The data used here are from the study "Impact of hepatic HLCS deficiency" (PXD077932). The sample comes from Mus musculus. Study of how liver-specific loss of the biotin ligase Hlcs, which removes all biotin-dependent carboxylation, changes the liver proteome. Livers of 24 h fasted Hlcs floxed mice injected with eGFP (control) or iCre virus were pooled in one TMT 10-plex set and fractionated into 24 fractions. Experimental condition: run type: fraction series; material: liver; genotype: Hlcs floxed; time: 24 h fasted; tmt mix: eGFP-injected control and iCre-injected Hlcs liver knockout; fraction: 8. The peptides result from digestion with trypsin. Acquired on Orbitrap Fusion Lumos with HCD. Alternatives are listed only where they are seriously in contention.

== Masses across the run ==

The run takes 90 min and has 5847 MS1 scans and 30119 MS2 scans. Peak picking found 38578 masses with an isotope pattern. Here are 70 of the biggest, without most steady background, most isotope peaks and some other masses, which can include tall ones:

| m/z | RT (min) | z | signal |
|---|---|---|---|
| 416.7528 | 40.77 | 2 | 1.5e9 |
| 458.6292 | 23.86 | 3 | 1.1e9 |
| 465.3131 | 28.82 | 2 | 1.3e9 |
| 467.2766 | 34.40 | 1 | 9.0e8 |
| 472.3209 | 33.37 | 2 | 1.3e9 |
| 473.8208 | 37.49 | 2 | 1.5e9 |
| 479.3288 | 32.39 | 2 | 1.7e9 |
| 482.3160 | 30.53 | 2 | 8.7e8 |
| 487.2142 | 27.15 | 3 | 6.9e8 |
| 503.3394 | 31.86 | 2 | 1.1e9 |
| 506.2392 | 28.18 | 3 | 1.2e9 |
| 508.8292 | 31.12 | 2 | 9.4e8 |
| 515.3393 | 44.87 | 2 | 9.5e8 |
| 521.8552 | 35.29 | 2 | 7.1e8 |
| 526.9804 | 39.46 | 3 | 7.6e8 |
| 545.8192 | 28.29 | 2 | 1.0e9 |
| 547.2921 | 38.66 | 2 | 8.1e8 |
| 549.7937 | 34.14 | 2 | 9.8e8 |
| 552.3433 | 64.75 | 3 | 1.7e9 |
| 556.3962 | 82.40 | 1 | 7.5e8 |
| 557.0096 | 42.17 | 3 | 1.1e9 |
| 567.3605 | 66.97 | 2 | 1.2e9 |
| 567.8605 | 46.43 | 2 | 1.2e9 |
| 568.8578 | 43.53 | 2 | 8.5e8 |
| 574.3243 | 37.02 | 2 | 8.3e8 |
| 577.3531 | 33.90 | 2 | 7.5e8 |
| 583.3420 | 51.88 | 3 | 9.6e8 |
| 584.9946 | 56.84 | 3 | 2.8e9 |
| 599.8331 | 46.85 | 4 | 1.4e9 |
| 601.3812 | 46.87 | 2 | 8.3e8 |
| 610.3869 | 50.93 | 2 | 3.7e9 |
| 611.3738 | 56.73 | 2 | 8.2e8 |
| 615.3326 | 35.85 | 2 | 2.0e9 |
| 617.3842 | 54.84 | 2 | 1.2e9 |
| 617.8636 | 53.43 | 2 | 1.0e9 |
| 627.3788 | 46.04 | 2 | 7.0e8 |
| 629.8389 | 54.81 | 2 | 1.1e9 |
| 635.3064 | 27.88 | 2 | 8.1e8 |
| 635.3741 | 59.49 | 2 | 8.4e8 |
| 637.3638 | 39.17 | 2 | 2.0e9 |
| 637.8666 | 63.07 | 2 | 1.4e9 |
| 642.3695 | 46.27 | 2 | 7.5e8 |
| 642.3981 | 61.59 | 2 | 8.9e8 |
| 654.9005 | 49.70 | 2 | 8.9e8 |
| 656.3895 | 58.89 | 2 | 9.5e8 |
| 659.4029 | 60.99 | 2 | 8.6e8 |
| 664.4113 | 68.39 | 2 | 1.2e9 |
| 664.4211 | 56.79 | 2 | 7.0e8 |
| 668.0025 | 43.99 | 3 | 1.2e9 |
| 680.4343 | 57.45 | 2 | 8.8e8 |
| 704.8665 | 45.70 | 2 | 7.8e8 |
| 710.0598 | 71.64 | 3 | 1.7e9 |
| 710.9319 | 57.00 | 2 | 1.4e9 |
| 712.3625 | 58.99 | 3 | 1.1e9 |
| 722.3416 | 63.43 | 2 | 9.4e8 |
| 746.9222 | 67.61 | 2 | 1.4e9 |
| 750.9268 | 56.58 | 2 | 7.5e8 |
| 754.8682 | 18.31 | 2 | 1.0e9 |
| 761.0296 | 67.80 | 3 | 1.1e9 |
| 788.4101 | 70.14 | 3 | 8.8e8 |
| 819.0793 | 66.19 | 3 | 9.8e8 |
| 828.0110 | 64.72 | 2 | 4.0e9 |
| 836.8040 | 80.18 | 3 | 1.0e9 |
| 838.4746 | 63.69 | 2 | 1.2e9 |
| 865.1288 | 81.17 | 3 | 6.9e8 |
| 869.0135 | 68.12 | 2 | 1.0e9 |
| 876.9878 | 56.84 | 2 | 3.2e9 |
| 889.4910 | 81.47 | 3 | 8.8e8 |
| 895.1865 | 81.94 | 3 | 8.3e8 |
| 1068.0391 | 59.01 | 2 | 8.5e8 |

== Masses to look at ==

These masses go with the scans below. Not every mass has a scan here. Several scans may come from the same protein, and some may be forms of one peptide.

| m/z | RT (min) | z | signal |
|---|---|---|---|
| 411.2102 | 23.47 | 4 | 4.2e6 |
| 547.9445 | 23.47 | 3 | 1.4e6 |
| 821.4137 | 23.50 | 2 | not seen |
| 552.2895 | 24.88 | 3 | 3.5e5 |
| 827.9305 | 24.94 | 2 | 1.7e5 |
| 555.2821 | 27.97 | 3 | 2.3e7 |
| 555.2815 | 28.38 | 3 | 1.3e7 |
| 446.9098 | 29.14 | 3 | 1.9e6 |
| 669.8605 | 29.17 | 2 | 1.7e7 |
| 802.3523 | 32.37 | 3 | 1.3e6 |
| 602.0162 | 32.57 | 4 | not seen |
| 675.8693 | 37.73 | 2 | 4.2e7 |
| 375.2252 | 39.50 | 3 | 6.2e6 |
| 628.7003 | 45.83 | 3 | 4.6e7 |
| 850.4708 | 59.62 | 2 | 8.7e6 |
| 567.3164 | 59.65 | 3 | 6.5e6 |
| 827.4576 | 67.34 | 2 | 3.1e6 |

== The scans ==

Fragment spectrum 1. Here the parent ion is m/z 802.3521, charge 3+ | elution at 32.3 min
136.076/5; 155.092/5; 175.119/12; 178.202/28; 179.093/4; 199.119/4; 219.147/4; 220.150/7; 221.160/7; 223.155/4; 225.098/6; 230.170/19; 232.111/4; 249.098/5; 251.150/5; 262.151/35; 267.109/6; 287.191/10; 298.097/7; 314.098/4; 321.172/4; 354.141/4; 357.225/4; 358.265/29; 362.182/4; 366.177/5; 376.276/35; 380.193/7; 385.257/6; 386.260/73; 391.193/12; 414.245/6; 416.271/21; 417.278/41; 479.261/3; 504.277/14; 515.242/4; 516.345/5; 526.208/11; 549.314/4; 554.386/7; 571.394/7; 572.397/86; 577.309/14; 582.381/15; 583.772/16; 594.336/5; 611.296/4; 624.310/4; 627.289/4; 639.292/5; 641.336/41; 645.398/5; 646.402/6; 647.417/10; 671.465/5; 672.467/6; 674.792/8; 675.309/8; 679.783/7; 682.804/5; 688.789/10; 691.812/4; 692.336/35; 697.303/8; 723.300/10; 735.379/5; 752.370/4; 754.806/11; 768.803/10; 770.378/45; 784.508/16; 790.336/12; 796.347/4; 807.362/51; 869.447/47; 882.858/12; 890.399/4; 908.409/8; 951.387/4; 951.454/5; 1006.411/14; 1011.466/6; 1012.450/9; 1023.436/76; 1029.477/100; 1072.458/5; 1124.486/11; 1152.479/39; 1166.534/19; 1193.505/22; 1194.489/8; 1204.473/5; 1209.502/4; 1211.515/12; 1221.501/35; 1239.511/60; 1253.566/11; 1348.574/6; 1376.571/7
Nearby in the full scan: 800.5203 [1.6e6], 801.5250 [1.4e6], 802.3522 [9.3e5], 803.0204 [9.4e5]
What each peak is: 136.076 Y immonium | 175.119 y1 | 223.155 internal-HI-28 | 225.098 internal-SH | 249.098 internal-EH-18 | 251.150 internal-HI | 262.151 y2 | 267.109 internal-EH | 298.097 internal-HC(cam) | 321.172 y5(2+) | 354.141 internal-ESH | 357.225 b3 | 362.182 internal-EHI-18 | 366.177 internal-VEH | 380.193 internal-EHI | 391.193 y3 | 414.245 b4 | 479.261 internal-VEHI | 504.277 y4 | 515.242 y8(2+) | 526.208 internal-HC(cam)VE | 549.314 a5 | 577.309 b5 | 583.772 y9(2+) | 624.310 y5-17 | 627.289 y10(2+) | 641.336 y5 | 675.309 b6-17 | 679.783 b12-18(2+) | 682.804 y11-18(2+) | 688.789 b12(2+) | 691.812 y11(2+) | 692.336 b6 | 752.370 y6-18 | 768.803 b13(2+) | 770.378 y6 | 790.336 b7-17 | 796.347 prec-18(3+) | 807.362 b7 | 869.447 y7 | 882.858 b15(2+) | 890.399 b8-18 | 908.409 b8 | 951.387 b16(2+) | 1006.411 b9-17 | 1011.466 y8-18 | 1012.450 y8-17 | 1023.436 b9 | 1029.477 y8 | 1072.458 b18(2+) | 1124.486 a10 | 1152.479 b10 | 1166.534 y9 | 1211.515 a11 | 1221.501 b11-18 | 1239.511 b11 | 1253.566 y10 | 1348.574 a12 | 1376.571 b12
Assignment: RSIGYDDTDESHC(cam)VEHIESR
Confidence: very high
Protein: Perilipin-2 (Plin2, P43883)

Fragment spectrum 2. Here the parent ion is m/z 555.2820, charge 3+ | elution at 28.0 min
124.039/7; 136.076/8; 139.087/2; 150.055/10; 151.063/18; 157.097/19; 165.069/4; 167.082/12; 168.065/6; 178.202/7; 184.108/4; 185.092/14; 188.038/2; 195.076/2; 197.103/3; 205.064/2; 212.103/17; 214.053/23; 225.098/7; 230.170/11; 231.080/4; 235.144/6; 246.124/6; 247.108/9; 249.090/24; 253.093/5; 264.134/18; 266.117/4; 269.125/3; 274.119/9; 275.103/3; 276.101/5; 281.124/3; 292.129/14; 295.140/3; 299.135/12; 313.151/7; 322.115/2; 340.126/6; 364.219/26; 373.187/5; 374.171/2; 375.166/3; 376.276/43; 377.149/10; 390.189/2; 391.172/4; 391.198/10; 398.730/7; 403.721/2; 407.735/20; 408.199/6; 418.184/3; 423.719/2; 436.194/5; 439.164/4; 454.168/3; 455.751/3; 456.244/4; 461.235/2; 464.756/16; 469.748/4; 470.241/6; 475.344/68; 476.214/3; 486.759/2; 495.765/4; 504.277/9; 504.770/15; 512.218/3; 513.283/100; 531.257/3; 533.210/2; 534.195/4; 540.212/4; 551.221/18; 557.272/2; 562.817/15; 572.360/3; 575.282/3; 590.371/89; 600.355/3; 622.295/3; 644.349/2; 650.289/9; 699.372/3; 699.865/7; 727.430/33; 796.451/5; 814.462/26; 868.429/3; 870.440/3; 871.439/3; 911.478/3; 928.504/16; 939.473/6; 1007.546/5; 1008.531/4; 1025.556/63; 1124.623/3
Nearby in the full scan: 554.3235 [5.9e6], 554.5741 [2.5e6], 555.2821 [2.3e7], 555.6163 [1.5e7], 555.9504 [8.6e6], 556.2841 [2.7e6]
What each peak is: 136.076 Y immonium | 184.108 internal-PN-28 | 185.092 b2-64 | 197.103 internal-SH-28 | 212.103 internal-PN | 225.098 internal-SH | 230.170 whole tag | 231.080 b2-18 | 249.090 b2 | 253.093 internal-HD | 264.134 internal-QY-28 | 276.101 internal-M(ox)Q | 281.124 internal-PNS-18 | 292.129 internal-QY | 299.135 internal-PNS | 313.151 b3-64 | 322.115 internal-SHD-18 | 340.126 internal-SHD | 364.219 y4(2+) | 376.276 y1 | 377.149 b3 | 391.198 internal-QYV | 398.730 y5-18(2+) | 407.735 y5(2+) | 436.194 internal-PNSH | 439.164 internal-M(ox)QY | 454.168 internal-NSHD | 455.751 y6-18(2+) | 456.244 y6-17(2+) | 464.756 y6(2+) | 475.344 y2 | 476.214 b4-64 | 504.277 y7-18(2+) | 504.770 y7-17(2+) | 512.218 a4 | 513.283 y7(2+) | 540.212 b4 | 551.221 internal-PNSHD | 562.817 y8(2+) | 572.360 y3-18 | 575.282 b5-64 | 590.371 y3 | 644.349 y9(2+) | 650.289 internal-PNSHDV | 699.372 y10-18(2+) | 699.865 y10-17(2+) | 727.430 y4 | 796.451 y5-18 | 814.462 y5 | 911.478 y6-17 | 928.504 y6 | 1007.546 y7-18 | 1008.531 y7-17 | 1025.556 y7 | 1124.623 y8
Assignment: TM(ox)QYVPNSHDVK(tmt)
Confidence: very high
Protein: C4b-binding protein (C4bpa, P08607)

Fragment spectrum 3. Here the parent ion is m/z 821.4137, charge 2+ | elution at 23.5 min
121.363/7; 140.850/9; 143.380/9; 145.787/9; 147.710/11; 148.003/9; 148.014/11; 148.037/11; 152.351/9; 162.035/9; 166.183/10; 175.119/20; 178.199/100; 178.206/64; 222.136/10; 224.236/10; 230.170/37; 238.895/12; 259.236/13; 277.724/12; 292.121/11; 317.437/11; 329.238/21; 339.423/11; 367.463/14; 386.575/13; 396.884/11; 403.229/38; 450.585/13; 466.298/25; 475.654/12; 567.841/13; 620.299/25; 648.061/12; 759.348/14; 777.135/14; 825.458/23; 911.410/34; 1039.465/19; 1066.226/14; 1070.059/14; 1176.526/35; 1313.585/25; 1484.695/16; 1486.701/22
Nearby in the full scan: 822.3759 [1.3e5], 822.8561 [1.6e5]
What each peak is: 175.119 y1 | 230.170 whole tag | 329.238 b1 | 403.229 y3 | 466.298 b2 | 620.299 b8(2+) | 911.410 y7 | 1039.465 y8 | 1176.526 y9 | 1313.585 y10
Assignment: (tmt)-VHHQTYEDIDR
Confidence: very high
Protein: Small ribosomal subunit protein mS22 (Mrps22, Q9CXW2)

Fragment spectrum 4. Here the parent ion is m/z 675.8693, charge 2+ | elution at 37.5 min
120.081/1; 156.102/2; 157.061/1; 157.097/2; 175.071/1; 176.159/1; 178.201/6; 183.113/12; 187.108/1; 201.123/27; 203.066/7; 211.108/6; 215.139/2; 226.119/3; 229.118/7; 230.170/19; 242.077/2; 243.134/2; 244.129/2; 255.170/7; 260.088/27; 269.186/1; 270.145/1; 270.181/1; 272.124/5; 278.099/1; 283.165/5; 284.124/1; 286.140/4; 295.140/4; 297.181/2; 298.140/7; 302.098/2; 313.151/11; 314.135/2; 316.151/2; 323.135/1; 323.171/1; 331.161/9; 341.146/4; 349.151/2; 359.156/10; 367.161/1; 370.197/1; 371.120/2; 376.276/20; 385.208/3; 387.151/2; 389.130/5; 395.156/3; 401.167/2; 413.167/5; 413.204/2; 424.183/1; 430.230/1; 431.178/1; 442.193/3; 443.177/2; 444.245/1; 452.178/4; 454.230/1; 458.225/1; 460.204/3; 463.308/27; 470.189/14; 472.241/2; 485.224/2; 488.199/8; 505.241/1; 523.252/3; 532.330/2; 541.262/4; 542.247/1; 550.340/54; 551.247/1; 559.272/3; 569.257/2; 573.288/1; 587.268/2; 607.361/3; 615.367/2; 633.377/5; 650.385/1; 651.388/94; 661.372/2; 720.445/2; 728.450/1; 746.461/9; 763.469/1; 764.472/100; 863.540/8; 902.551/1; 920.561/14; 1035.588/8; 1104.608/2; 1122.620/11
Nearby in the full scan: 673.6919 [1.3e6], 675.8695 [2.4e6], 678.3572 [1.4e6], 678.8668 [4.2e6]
What each peak is: 157.061 internal-SS-18 | 157.097 internal-GV | 175.071 internal-SS | 187.108 internal-VS | 201.123 a2 | 203.066 internal-SD | 211.108 b2-18 | 215.139 internal-LT | 229.118 b2 | 230.170 whole tag | 242.077 internal-SDG-18 | 260.088 internal-SDG | 270.181 internal-GVL | 272.124 internal-DGV | 298.140 b3-18 | 316.151 b3 | 359.156 internal-VSDG | 376.276 y1 | 385.208 internal-DGVL | 413.167 b4-18 | 431.178 b4 | 460.204 a5 | 463.308 y2 | 470.189 b5-18 | 488.199 b5 | 532.330 y3-18 | 550.340 y3 | 559.272 a6 | 569.257 b6-18 | 587.268 b6 | 633.377 y4-18 | 651.388 y4 | 746.461 y5-18 | 764.472 y5 | 863.540 y6 | 902.551 y7-18 | 920.561 y7 | 1035.588 y8 | 1104.608 y9-18 | 1122.620 y9
Assignment: EVSDGVLTSSK(tmt)
Confidence: very high
Protein: Perilipin-2 (Plin2, P43883)

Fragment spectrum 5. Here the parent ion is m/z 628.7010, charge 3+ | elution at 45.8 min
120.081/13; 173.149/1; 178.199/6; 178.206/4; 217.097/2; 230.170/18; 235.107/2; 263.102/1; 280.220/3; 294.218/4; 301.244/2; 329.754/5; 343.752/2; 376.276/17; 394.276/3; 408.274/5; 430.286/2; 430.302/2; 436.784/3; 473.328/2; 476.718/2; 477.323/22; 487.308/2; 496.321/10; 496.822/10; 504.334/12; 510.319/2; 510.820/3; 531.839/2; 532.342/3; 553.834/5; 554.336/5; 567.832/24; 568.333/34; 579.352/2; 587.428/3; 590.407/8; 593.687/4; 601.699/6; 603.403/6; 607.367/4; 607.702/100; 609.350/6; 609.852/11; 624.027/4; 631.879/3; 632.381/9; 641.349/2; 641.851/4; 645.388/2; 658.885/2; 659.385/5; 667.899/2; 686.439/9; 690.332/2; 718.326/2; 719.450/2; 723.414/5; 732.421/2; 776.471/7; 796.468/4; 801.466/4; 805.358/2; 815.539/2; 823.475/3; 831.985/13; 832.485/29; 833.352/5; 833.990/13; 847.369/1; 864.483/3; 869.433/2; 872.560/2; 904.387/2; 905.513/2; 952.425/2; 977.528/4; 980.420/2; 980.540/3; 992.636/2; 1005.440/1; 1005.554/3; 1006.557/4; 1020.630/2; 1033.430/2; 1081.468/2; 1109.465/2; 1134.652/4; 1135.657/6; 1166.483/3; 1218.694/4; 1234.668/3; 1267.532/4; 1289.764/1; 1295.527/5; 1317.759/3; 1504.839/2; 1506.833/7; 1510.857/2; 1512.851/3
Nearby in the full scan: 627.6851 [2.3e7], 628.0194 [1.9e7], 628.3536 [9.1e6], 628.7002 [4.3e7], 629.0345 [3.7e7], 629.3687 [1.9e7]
What each peak is: 120.081 F immonium | 230.170 whole tag | 294.218 b1(2+) | 343.752 b2(2+) | 376.276 y1 | 408.274 b3(2+) | 436.784 b4(2+) | 487.308 y2-17 | 504.334 y2 | 510.319 b5(2+) | 567.832 b6(2+) | 587.428 b1 | 603.403 y3 | 607.367 prec-64(3+) | 641.349 b7(2+) | 686.439 y4-64 | 801.466 y5-64 | 815.539 b3 | 872.560 b4 | 1005.554 y7-64 | 1006.557 y7-64 M+1 | 1134.652 b6 | 1135.657 b6 M+1
Assignment: (tmt)-K(tmt)VEGFDM(ox)VQK(tmt)
Confidence: very high
Protein: Perilipin-2 (Plin2, P43883)

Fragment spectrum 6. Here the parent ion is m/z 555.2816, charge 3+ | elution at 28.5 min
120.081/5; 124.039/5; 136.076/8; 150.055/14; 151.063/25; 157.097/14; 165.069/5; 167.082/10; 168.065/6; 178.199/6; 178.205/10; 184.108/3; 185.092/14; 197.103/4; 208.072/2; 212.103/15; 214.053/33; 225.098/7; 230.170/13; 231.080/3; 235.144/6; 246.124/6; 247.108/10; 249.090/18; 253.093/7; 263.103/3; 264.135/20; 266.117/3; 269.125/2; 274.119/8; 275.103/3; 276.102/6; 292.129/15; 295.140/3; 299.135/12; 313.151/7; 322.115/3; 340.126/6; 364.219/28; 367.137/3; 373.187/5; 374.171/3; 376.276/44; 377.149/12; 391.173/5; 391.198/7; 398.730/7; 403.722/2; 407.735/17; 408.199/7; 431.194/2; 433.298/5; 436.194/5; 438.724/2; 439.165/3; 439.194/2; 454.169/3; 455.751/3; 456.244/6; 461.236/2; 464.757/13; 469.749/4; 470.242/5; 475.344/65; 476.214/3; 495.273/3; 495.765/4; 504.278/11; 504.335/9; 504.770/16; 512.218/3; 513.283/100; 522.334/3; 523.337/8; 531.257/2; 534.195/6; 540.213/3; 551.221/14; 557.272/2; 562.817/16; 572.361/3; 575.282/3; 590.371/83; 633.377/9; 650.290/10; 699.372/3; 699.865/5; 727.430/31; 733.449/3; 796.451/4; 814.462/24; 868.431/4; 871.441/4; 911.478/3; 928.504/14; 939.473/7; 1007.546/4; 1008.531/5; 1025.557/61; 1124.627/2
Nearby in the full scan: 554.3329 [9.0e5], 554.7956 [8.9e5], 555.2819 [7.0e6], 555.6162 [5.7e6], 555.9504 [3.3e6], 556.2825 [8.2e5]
Same precursor as scan 2. The peaks in common include that scan's y5, y5(2+), y6, y6(2+), y7, y7(2+), y8 and y8(2+).
What each peak is: 136.076 Y immonium | 184.108 internal-PN-28 | 185.092 b2-64 | 197.103 internal-SH-28 | 212.103 internal-PN | 225.098 internal-SH | 230.170 whole tag | 231.080 b2-18 | 249.090 b2 | 253.093 internal-HD | 264.135 internal-QY-28 | 276.102 internal-M(ox)Q | 292.129 internal-QY | 299.135 internal-PNS | 313.151 b3-64 | 322.115 internal-SHD-18 | 340.126 internal-SHD | 364.219 y4(2+) | 376.276 y1 | 377.149 b3 | 391.198 internal-QYV | 398.730 y5-18(2+) | 407.735 y5(2+) | 436.194 internal-PNSH | 439.165 internal-M(ox)QY | 439.194 internal-SHDV | 454.169 internal-NSHD | 455.751 y6-18(2+) | 456.244 y6-17(2+) | 464.757 y6(2+) | 475.344 y2 | 476.214 b4-64 | 504.278 y7-18(2+) | 504.770 y7-17(2+) | 512.218 a4 | 513.283 y7(2+) | 540.213 b4 | 551.221 internal-PNSHD | 562.817 y8(2+) | 572.361 y3-18 | 575.282 b5-64 | 590.371 y3 | 650.290 internal-PNSHDV | 699.372 y10-18(2+) | 699.865 y10-17(2+) | 727.430 y4 | 796.451 y5-18 | 814.462 y5 | 911.478 y6-17 | 928.504 y6 | 1007.546 y7-18 | 1008.531 y7-17 | 1025.557 y7 | 1124.627 y8
Assignment: TM(ox)QYVPNSHDVK(tmt)
Confidence: very high
Protein: C4b-binding protein (C4bpa, P08607)

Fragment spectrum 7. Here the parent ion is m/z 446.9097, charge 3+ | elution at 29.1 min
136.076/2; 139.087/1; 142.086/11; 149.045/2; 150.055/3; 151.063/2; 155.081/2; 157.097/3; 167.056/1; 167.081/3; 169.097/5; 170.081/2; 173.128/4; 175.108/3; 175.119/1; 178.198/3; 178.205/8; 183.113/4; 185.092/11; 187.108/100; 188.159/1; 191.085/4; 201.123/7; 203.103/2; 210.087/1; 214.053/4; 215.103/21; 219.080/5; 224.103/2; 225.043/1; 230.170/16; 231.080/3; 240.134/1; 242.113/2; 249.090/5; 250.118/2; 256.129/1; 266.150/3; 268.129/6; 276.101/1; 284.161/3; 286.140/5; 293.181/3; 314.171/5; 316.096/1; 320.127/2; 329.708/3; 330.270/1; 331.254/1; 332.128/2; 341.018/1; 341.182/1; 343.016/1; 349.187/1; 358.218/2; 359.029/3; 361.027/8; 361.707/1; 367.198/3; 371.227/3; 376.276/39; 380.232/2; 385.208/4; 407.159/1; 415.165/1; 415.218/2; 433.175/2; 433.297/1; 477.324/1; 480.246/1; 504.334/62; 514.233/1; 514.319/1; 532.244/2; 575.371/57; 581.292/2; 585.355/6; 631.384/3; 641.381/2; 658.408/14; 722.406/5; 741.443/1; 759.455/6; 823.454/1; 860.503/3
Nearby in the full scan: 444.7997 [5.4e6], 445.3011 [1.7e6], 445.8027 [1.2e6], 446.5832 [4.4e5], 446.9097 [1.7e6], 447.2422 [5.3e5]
What each peak is: 173.128 internal-VT-28 | 175.108 internal-TT-28 | 183.113 internal-VT-18 | 185.092 internal-TT-18 | 187.108 a2 | 191.085 internal-M(ox)A-28 | 201.123 internal-VT | 203.103 internal-TT | 215.103 b2 | 219.080 internal-M(ox)A | 230.170 whole tag | 231.080 internal-TM(ox)-18 | 249.090 internal-TM(ox) | 276.101 internal-M(ox)AG | 314.171 b3 | 320.127 internal-TM(ox)A | 329.708 y5-64(2+) | 361.707 y5(2+) | 376.276 y1 | 415.218 b4 | 504.334 y3 | 575.371 y4 | 658.408 y5-64 | 722.406 y5 | 759.455 y6-64 | 823.454 y6 | 860.503 y7-64
Assignment: DVVTTTM(ox)AGAK(tmt)
Confidence: very high
Protein: Perilipin-2 (Plin2, P43883)

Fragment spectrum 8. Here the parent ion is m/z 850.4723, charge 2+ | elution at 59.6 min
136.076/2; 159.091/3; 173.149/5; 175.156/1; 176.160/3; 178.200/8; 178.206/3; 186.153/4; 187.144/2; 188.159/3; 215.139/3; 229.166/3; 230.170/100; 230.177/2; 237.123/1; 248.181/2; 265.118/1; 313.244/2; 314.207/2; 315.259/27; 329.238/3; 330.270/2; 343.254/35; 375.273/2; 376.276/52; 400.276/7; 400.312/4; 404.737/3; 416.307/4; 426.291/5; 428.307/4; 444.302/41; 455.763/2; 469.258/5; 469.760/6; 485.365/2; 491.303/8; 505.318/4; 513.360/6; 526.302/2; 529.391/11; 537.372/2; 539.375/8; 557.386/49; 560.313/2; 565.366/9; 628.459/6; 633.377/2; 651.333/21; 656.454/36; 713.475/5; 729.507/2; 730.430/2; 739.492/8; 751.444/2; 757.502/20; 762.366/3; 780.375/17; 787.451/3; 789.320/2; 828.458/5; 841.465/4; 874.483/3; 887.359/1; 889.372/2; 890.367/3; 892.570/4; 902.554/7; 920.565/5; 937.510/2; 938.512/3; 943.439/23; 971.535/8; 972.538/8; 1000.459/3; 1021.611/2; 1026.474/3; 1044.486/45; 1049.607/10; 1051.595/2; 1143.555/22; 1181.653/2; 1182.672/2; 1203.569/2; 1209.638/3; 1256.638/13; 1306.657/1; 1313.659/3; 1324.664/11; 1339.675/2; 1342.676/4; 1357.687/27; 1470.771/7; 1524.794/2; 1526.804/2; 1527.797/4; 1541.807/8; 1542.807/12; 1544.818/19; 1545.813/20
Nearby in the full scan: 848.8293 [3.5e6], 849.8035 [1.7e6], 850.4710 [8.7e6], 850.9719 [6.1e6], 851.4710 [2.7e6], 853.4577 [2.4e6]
What each peak is: 136.076 Y immonium | 187.144 internal-TL-28 | 215.139 internal-TL | 230.170 whole tag | 237.123 internal-TY-28 | 265.118 internal-TY | 314.207 internal-TLV | 315.259 a1 | 343.254 b1 | 376.276 y1 | 416.307 a2 | 426.291 b2-18 | 444.302 b2 | 491.303 y2 | 529.391 a3 | 539.375 b3-18 | 557.386 b3 | 628.459 a4 | 651.333 y3 | 656.454 b4 | 729.507 a5 | 739.492 b5-18 | 757.502 b5 | 762.366 y4-18 | 780.375 y4 | 841.465 prec-18(2+) | 892.570 a6 | 902.554 b6-18 | 920.565 b6 | 943.439 y5 | 1021.611 a7 | 1026.474 y6-18 | 1044.486 y6 | 1049.607 b7 | 1143.555 y7 | 1209.638 b8 | 1256.638 y8 | 1306.657 b9-18 | 1324.664 b9 | 1339.675 y9-18 | 1357.687 y9
Assignment: (tmt)-ITLVTYEC(cam)DK(tmt)
Confidence: very high
Protein: C4b-binding protein (C4bpa, P08607)

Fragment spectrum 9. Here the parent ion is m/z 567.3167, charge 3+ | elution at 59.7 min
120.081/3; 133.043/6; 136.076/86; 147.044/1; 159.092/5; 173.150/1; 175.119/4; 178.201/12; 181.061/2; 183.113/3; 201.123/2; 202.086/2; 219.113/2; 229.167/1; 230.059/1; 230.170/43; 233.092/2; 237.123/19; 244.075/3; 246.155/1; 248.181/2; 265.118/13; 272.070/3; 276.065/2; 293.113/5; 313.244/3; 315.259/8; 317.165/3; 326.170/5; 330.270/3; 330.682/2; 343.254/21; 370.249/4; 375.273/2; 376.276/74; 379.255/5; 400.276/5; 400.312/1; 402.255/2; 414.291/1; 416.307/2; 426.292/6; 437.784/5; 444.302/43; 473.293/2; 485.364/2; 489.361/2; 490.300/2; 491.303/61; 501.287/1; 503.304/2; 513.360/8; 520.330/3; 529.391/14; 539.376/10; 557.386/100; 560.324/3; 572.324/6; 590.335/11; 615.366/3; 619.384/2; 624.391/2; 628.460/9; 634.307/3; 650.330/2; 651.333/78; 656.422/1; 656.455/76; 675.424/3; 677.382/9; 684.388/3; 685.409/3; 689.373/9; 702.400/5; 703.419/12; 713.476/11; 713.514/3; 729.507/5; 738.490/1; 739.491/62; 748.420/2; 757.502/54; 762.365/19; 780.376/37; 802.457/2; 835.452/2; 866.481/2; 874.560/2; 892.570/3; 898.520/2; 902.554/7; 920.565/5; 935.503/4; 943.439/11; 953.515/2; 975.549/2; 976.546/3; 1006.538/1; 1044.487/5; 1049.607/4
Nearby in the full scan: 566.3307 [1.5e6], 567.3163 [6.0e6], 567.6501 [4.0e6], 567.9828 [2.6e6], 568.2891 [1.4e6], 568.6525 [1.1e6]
The same neutral mass as scan 8, at another charge and at about the same time. Shared peaks include scan 8's b6, b7, y1, y2, y3, y4, y5 and y6.
What each peak is: 133.043 C(cam) immonium | 136.076 Y immonium | 183.113 internal-VT-18 | 201.123 internal-VT | 230.170 whole tag | 237.123 internal-TY-28 | 246.155 y2(2+) | 265.118 internal-TY | 276.065 internal-C(cam)D | 293.113 internal-YE | 315.259 a1 | 317.165 y3-18(2+) | 326.170 y3(2+) | 343.254 b1 | 376.276 y1 | 416.307 a2 | 426.292 b2-18 | 444.302 b2 | 473.293 y2-18 | 491.303 y2 | 529.391 a3 | 539.376 b3-18 | 557.386 b3 | 628.460 a4 | 634.307 y3-17 | 651.333 y3 | 656.455 b4 | 729.507 a5 | 739.491 b5-18 | 757.502 b5 | 762.365 y4-18 | 780.376 y4 | 892.570 a6 | 902.554 b6-18 | 920.565 b6 | 943.439 y5 | 1044.487 y6 | 1049.607 b7
Assignment: (tmt)-ITLVTYEC(cam)DK(tmt)
Confidence: very high
Protein: C4b-binding protein (C4bpa, P08607)
Probably mixed in: (tmt)-LASNSPVLPQAFAR, charge 3, m/z 567.33; its peaks: 175.119 y1 | 414.291 b2 | 615.366 b4 | 689.373 y6 | 702.400 b5 | 802.457 y7 | 898.520 b7

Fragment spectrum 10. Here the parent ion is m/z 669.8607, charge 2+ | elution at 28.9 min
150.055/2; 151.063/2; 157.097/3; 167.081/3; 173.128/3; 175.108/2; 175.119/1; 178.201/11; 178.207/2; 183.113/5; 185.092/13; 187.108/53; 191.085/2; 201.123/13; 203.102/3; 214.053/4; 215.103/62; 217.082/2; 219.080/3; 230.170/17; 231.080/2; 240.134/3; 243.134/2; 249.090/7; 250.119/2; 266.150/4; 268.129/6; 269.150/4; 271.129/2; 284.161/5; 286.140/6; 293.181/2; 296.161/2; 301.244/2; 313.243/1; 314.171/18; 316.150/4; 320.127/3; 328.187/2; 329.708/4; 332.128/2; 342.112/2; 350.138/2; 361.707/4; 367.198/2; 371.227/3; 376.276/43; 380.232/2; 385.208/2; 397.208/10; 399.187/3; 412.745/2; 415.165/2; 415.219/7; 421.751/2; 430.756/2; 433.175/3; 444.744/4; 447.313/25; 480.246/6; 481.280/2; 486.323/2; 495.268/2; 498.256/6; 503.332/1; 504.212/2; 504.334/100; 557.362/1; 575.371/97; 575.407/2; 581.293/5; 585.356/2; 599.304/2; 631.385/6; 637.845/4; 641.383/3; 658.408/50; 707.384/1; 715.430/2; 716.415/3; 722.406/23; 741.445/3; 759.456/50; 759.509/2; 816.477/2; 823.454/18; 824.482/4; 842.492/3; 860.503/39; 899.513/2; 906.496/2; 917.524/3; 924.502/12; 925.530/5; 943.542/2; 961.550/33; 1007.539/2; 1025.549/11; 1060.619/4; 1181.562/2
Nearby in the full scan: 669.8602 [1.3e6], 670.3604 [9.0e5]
The same neutral mass as scan 7, at another charge and at about the same time. Shared peaks include scan 7's b3, b4, y1, y3, y4, y5, y5(2+) and y6.
What each peak is: 173.128 internal-VT-28 | 175.108 internal-TT-28 | 183.113 internal-VT-18 | 185.092 internal-TT-18 | 187.108 a2 | 191.085 internal-M(ox)A-28 | 201.123 internal-VT | 203.102 internal-TT | 215.103 b2 | 219.080 internal-M(ox)A | 230.170 whole tag | 231.080 internal-TM(ox)-18 | 249.090 internal-TM(ox) | 296.161 b3-18 | 314.171 b3 | 320.127 internal-TM(ox)A | 329.708 y5-64(2+) | 332.128 internal-TTM(ox)-18 | 350.138 internal-TTM(ox) | 361.707 y5(2+) | 376.276 y1 | 397.208 b4-18 | 415.219 b4 | 447.313 y2 | 486.323 y3-18 | 498.256 b5-18 | 504.334 y3 | 557.362 y4-18 | 575.371 y4 | 599.304 b6-18 | 658.408 y5-64 | 722.406 y5 | 759.456 y6-64 | 823.454 y6 | 860.503 y7-64 | 906.496 y7-18 | 924.502 y7 | 961.550 y8-64 | 1007.539 y8-18 | 1025.549 y8 | 1060.619 y9-64
Assignment: DVVTTTM(ox)AGAK(tmt)
Confidence: very high
Protein: Perilipin-2 (Plin2, P43883)

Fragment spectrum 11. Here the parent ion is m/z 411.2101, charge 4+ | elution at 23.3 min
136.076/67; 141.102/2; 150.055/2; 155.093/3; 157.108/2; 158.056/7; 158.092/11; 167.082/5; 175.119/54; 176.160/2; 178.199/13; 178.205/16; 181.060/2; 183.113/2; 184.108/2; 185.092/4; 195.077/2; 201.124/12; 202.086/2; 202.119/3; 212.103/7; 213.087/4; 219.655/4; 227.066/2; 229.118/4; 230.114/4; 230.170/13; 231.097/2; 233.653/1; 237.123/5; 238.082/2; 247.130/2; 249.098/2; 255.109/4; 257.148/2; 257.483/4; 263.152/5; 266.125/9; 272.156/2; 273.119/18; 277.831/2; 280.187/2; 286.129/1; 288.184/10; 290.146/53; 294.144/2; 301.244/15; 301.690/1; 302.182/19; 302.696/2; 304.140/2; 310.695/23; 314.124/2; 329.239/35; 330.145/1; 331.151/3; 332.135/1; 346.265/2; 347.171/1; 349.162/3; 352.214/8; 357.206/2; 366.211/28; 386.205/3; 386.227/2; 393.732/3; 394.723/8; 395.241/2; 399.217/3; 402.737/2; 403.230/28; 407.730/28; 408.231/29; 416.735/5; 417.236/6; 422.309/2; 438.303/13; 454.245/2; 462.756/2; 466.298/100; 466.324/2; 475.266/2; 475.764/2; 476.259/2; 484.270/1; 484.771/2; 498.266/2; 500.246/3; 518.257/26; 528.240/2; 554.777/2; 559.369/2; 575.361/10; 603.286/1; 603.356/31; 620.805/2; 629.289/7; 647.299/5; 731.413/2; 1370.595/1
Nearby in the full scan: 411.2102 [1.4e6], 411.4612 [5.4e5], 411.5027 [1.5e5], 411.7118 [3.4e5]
The same neutral mass as scan 3, at another charge and at about the same time. Recurring here: that scan's b1, b2, y1 and y3.
What each peak is: 136.076 Y immonium | 157.108 y1-18 | 158.092 y1-17 | 175.119 y1 | 201.124 internal-DI-28 | 202.119 y3(2+) | 212.103 internal-QT-18 | 229.118 internal-DI | 230.114 internal-QT | 230.170 whole tag | 233.653 b2(2+) | 266.125 internal-HQ | 273.119 y2-17 | 290.146 y2 | 301.244 a1 | 302.182 b3(2+) | 329.239 b1 | 357.206 b4-18(2+) | 366.211 b4(2+) | 386.205 y3-17 | 403.230 y3 | 407.730 b5-18(2+) | 408.231 b5-18(2+) M+1 | 416.735 b5(2+) | 438.303 a2 | 466.298 b2 | 498.266 b6(2+) | 500.246 y4-18 | 518.257 y4 | 575.361 a3 | 603.356 b3 | 629.289 y5-18 | 647.299 y5 | 731.413 b4
Assignment: (tmt)-VHHQTYEDIDR
Confidence: very high
Protein: Small ribosomal subunit protein mS22 (Mrps22, Q9CXW2)

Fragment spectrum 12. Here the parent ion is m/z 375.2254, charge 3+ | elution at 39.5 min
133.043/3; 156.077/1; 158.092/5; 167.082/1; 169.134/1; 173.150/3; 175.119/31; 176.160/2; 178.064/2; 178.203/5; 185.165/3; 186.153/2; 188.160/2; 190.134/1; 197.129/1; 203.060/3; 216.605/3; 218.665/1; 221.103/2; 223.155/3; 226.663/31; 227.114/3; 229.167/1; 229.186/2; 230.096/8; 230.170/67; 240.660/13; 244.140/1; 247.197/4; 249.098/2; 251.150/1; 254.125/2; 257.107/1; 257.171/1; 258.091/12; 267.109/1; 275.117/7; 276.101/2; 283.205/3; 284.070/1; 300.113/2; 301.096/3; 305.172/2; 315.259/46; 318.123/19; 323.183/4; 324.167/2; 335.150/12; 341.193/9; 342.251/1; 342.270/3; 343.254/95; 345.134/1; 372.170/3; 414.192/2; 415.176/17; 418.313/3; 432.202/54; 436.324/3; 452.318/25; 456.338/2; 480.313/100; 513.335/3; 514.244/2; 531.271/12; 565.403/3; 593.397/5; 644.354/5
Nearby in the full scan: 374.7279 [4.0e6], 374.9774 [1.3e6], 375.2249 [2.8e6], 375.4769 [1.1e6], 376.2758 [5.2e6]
What each peak is: 133.043 C(cam) immonium | 158.092 y1-17 | 169.134 internal-VP-28 | 175.119 y1 | 197.129 internal-VP | 216.605 y3(2+) | 223.155 internal-HL-28 | 230.096 internal-PC(cam)-28 | 230.170 whole tag | 240.660 b2(2+) | 251.150 internal-HL | 258.091 internal-PC(cam) | 315.259 a1 | 318.123 y2-17 | 335.150 y2 | 343.254 b1 | 414.192 y3-18 | 415.176 y3-17 | 432.202 y3 | 452.318 a2 | 480.313 b2 | 514.244 y4-17 | 531.271 y4 | 565.403 a3 | 593.397 b3 | 644.354 y5
Assignment: (tmt)-IHLVPC(cam)R
Confidence: very high
Protein: Aromatic-L-amino-acid decarboxylase (Ddc, O88533)

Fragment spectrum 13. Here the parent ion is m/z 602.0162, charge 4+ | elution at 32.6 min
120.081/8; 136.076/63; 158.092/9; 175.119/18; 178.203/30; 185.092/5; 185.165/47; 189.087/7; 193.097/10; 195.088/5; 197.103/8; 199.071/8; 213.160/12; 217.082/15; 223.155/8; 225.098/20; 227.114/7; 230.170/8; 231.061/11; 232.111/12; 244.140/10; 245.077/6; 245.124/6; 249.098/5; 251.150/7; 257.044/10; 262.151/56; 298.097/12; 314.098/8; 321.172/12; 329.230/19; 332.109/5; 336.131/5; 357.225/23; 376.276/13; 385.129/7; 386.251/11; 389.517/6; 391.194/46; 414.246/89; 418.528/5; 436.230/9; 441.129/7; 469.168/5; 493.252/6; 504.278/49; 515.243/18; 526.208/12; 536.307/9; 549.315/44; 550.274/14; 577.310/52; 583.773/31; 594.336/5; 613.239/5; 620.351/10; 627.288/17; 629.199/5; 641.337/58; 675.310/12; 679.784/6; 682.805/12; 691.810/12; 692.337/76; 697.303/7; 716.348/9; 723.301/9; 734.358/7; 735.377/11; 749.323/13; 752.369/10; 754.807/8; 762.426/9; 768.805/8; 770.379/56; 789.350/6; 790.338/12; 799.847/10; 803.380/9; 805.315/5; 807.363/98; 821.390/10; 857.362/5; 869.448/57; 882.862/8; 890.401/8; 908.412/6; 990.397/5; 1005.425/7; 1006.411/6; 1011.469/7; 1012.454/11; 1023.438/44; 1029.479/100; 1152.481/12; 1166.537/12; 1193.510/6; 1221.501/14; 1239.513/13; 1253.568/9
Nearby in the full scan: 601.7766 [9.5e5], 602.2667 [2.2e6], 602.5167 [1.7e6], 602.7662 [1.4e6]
The same neutral mass as scan 1, in a different charge state and at about the same time. The peaks in common include that scan's y7, y8, y8(2+), y9, y9(2+), y10, y10(2+) and y11(2+).
What each peak is: 136.076 Y immonium | 158.092 y1-17 | 175.119 y1 | 189.087 internal-DT-28 | 197.103 internal-SH-28 | 199.071 internal-DT-18 | 217.082 internal-DT | 223.155 internal-HI-28 | 225.098 internal-SH | 227.114 b2-17 | 231.061 internal-DD | 244.140 b2 | 245.077 internal-DE | 245.124 y2-17 | 251.150 internal-HI | 262.151 y2 | 298.097 internal-HC(cam) | 314.098 internal-DDT-18 | 321.172 y5(2+) | 329.230 a3 | 332.109 internal-DDT | 357.225 b3 | 385.129 internal-SHC(cam) | 386.251 a4 | 389.517 y9(3+) | 391.194 y3 | 414.246 b4 | 418.528 y10(3+) | 469.168 internal-DESH | 504.278 y4 | 515.243 y8(2+) | 526.208 internal-HC(cam)VE | 549.315 a5 | 577.310 b5 | 583.773 y9(2+) | 627.288 y10(2+) | 641.337 y5 | 675.310 b6-17 | 679.784 b12-18(2+) | 682.805 y11-18(2+) | 691.810 y11(2+) | 692.337 b6 | 749.323 y12(2+) | 752.369 y6-18 | 768.805 b13(2+) | 770.379 y6 | 789.350 b7-18 | 790.338 b7-17 | 799.847 y13(2+) | 807.363 b7 | 857.362 y14(2+) | 869.448 y7 | 882.862 b15(2+) | 890.401 b8-18 | 908.412 b8 | 1005.425 b9-18 | 1006.411 b9-17 | 1011.469 y8-18 | 1012.454 y8-17 | 1023.438 b9 | 1029.479 y8 | 1152.481 b10 | 1166.537 y9 | 1221.501 b11-18 | 1239.513 b11 | 1253.568 y10
Assignment: RSIGYDDTDESHC(cam)VEHIESR
Confidence: very high
Protein: Perilipin-2 (Plin2, P43883)

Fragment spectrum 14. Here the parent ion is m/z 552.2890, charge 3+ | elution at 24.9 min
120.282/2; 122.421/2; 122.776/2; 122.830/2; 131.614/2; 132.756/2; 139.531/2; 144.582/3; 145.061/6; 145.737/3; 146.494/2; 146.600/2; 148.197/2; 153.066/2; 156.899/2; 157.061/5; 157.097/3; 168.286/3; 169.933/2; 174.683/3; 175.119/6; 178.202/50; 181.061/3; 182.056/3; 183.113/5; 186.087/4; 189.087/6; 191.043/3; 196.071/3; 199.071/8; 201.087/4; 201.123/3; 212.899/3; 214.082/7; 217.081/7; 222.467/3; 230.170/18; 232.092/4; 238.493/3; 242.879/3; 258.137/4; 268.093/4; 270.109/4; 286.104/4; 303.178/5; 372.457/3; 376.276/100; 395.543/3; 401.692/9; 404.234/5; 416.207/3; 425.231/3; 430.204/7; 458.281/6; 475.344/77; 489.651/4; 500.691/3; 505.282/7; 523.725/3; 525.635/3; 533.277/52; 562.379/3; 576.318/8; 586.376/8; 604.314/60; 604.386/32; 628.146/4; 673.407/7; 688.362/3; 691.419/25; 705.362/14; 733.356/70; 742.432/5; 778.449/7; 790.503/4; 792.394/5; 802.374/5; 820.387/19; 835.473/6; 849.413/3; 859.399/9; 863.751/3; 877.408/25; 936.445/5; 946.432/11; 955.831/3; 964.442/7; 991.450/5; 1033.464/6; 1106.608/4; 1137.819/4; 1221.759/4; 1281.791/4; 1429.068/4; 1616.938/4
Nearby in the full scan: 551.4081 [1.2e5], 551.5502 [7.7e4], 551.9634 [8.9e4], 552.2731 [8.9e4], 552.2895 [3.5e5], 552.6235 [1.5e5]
What each peak is: 145.061 internal-SG | 189.087 internal-SE-28 | 199.071 internal-SE-18 | 201.087 internal-EA | 214.082 internal-SGS-18 | 217.081 internal-SE | 230.170 whole tag | 232.092 internal-SGS | 376.276 y1 | 404.234 b2 | 475.344 y2 | 505.282 a3 | 533.277 b3 | 576.318 a4 | 586.376 y3-18 | 604.314 b4 | 604.386 y3 | 673.407 y4-18 | 691.419 y4 | 705.362 a5 | 733.356 b5 | 778.449 y5 | 792.394 a6 | 802.374 b6-18 | 820.387 b6 | 835.473 y6 | 849.413 a7 | 859.399 b7-18 | 877.408 b7 | 936.445 a8 | 946.432 b8-18 | 964.442 b8 | 1033.464 b9-18
Assignment: (tmt)-SSEAESGSSEVK(tmt)
Confidence: very high
Protein: Small ribosomal subunit protein mS22 (Mrps22, Q9CXW2)

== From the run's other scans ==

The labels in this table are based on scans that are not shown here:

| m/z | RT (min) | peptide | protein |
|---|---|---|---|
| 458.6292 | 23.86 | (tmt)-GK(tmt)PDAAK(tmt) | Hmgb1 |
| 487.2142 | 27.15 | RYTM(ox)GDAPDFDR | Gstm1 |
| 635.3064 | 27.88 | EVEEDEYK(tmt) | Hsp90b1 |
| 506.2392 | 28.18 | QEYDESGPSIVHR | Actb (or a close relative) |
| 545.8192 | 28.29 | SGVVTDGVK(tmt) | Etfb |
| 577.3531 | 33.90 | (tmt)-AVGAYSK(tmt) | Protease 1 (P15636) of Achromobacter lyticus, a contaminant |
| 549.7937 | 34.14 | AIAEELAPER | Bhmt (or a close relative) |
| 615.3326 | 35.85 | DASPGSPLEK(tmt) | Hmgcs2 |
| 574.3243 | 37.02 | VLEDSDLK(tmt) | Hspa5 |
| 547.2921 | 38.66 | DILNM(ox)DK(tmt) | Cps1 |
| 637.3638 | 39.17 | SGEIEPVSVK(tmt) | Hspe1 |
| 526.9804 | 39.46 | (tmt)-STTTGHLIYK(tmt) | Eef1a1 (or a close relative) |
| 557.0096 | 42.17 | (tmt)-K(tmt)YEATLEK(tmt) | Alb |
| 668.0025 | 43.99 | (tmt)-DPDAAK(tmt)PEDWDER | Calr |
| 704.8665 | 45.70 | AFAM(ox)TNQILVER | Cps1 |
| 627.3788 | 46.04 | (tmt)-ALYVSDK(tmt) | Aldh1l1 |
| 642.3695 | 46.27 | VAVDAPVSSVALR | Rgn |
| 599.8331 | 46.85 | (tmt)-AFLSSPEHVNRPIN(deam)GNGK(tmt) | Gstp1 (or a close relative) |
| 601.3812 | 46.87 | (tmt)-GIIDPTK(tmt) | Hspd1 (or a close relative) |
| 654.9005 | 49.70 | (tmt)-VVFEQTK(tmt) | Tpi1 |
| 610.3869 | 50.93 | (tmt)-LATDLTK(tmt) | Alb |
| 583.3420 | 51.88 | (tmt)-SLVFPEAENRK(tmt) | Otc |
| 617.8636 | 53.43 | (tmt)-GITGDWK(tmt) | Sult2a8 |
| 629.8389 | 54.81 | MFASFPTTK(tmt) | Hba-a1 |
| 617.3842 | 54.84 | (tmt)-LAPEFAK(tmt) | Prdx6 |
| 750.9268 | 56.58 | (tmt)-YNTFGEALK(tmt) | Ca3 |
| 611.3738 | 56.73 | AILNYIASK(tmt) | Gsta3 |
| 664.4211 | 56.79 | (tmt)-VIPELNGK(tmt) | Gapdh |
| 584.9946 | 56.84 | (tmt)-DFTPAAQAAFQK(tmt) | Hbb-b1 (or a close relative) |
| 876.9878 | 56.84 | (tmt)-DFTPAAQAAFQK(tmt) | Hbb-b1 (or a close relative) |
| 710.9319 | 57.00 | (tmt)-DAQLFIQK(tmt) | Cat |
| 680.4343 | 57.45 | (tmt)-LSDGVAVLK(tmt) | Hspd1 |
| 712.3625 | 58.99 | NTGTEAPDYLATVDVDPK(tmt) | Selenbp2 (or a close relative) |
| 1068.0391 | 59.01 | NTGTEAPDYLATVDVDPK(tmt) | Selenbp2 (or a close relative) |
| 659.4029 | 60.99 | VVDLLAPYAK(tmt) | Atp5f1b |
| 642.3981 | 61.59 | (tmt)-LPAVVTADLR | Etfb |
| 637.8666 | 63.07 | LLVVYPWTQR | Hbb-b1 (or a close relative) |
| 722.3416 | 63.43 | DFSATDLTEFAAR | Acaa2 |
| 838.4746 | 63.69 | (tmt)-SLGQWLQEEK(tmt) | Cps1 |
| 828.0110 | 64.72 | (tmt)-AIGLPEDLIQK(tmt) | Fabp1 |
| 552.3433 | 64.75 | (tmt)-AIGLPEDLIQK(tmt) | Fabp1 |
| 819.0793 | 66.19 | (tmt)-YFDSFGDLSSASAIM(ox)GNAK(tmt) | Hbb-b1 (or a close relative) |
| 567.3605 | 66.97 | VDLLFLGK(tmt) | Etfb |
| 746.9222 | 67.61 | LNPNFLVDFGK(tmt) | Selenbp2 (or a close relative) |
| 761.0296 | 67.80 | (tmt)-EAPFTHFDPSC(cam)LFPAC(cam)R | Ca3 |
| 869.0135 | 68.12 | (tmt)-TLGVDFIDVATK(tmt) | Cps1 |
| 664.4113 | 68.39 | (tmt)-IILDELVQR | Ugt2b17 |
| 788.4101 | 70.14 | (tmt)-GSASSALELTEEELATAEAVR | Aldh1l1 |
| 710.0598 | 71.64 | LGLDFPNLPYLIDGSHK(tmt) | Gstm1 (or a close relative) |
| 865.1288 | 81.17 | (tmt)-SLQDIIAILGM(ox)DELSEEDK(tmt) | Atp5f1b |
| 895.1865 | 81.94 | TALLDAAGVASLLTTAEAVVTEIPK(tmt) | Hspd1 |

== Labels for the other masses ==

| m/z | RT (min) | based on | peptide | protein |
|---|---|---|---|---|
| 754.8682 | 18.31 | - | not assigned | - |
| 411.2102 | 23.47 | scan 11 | (tmt)-VHHQTYEDIDR | Mrps22 |
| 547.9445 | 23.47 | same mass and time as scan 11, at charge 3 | (tmt)-VHHQTYEDIDR | Mrps22 |
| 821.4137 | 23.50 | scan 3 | (tmt)-VHHQTYEDIDR | Mrps22 |
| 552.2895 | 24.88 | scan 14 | (tmt)-SSEAESGSSEVK(tmt) | Mrps22 |
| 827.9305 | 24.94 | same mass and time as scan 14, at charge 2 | (tmt)-SSEAESGSSEVK(tmt) | Mrps22 |
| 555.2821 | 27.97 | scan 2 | TM(ox)QYVPNSHDVK(tmt) | C4bpa |
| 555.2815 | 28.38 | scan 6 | TM(ox)QYVPNSHDVK(tmt) | C4bpa |
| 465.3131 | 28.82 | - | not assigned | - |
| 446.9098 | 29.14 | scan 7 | DVVTTTM(ox)AGAK(tmt) | Plin2 |
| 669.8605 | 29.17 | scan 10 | DVVTTTM(ox)AGAK(tmt) | Plin2 |
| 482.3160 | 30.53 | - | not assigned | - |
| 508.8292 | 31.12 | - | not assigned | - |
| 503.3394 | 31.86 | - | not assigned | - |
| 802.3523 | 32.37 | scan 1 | RSIGYDDTDESHC(cam)VEHIESR | Plin2 |
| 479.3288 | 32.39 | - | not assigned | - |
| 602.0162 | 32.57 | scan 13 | RSIGYDDTDESHC(cam)VEHIESR | Plin2 |
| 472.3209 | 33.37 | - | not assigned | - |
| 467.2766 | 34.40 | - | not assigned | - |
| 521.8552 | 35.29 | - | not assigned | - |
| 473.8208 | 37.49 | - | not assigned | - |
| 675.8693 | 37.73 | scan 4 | EVSDGVLTSSK(tmt) | Plin2 |
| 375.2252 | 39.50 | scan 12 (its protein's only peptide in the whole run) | (tmt)-IHLVPC(cam)R | Ddc (rests on one peptide) |
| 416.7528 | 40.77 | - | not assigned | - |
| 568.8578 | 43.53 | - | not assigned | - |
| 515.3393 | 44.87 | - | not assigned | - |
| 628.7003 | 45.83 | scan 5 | (tmt)-K(tmt)VEGFDM(ox)VQK(tmt) | Plin2 |
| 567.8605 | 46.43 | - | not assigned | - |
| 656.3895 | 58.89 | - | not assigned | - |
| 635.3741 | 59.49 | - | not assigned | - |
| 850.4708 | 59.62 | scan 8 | (tmt)-ITLVTYEC(cam)DK(tmt) | C4bpa |
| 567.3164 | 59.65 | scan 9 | (tmt)-ITLVTYEC(cam)DK(tmt) | C4bpa |
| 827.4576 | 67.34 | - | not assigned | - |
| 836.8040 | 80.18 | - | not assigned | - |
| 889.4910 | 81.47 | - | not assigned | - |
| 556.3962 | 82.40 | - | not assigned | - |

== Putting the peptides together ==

- Scans 1, 4, 5, 7, 10 and 13: 4 peptides of Perilipin-2 (Plin2, P43883). These scans cover residues 117-127, 202-211, 288-307 and 363-373 of its 425 residues.
- Scans 2, 6, 8 and 9: 2 peptides of C4b-binding protein (C4bpa, P08607). These scans cover residues 322-331 and 430-441 of its 469 residues.
- Scans 3, 11 and 14: 2 peptides of Small ribosomal subunit protein mS22 (Mrps22, Q9CXW2). These scans cover residues 54-65 and 244-254 of its 359 residues.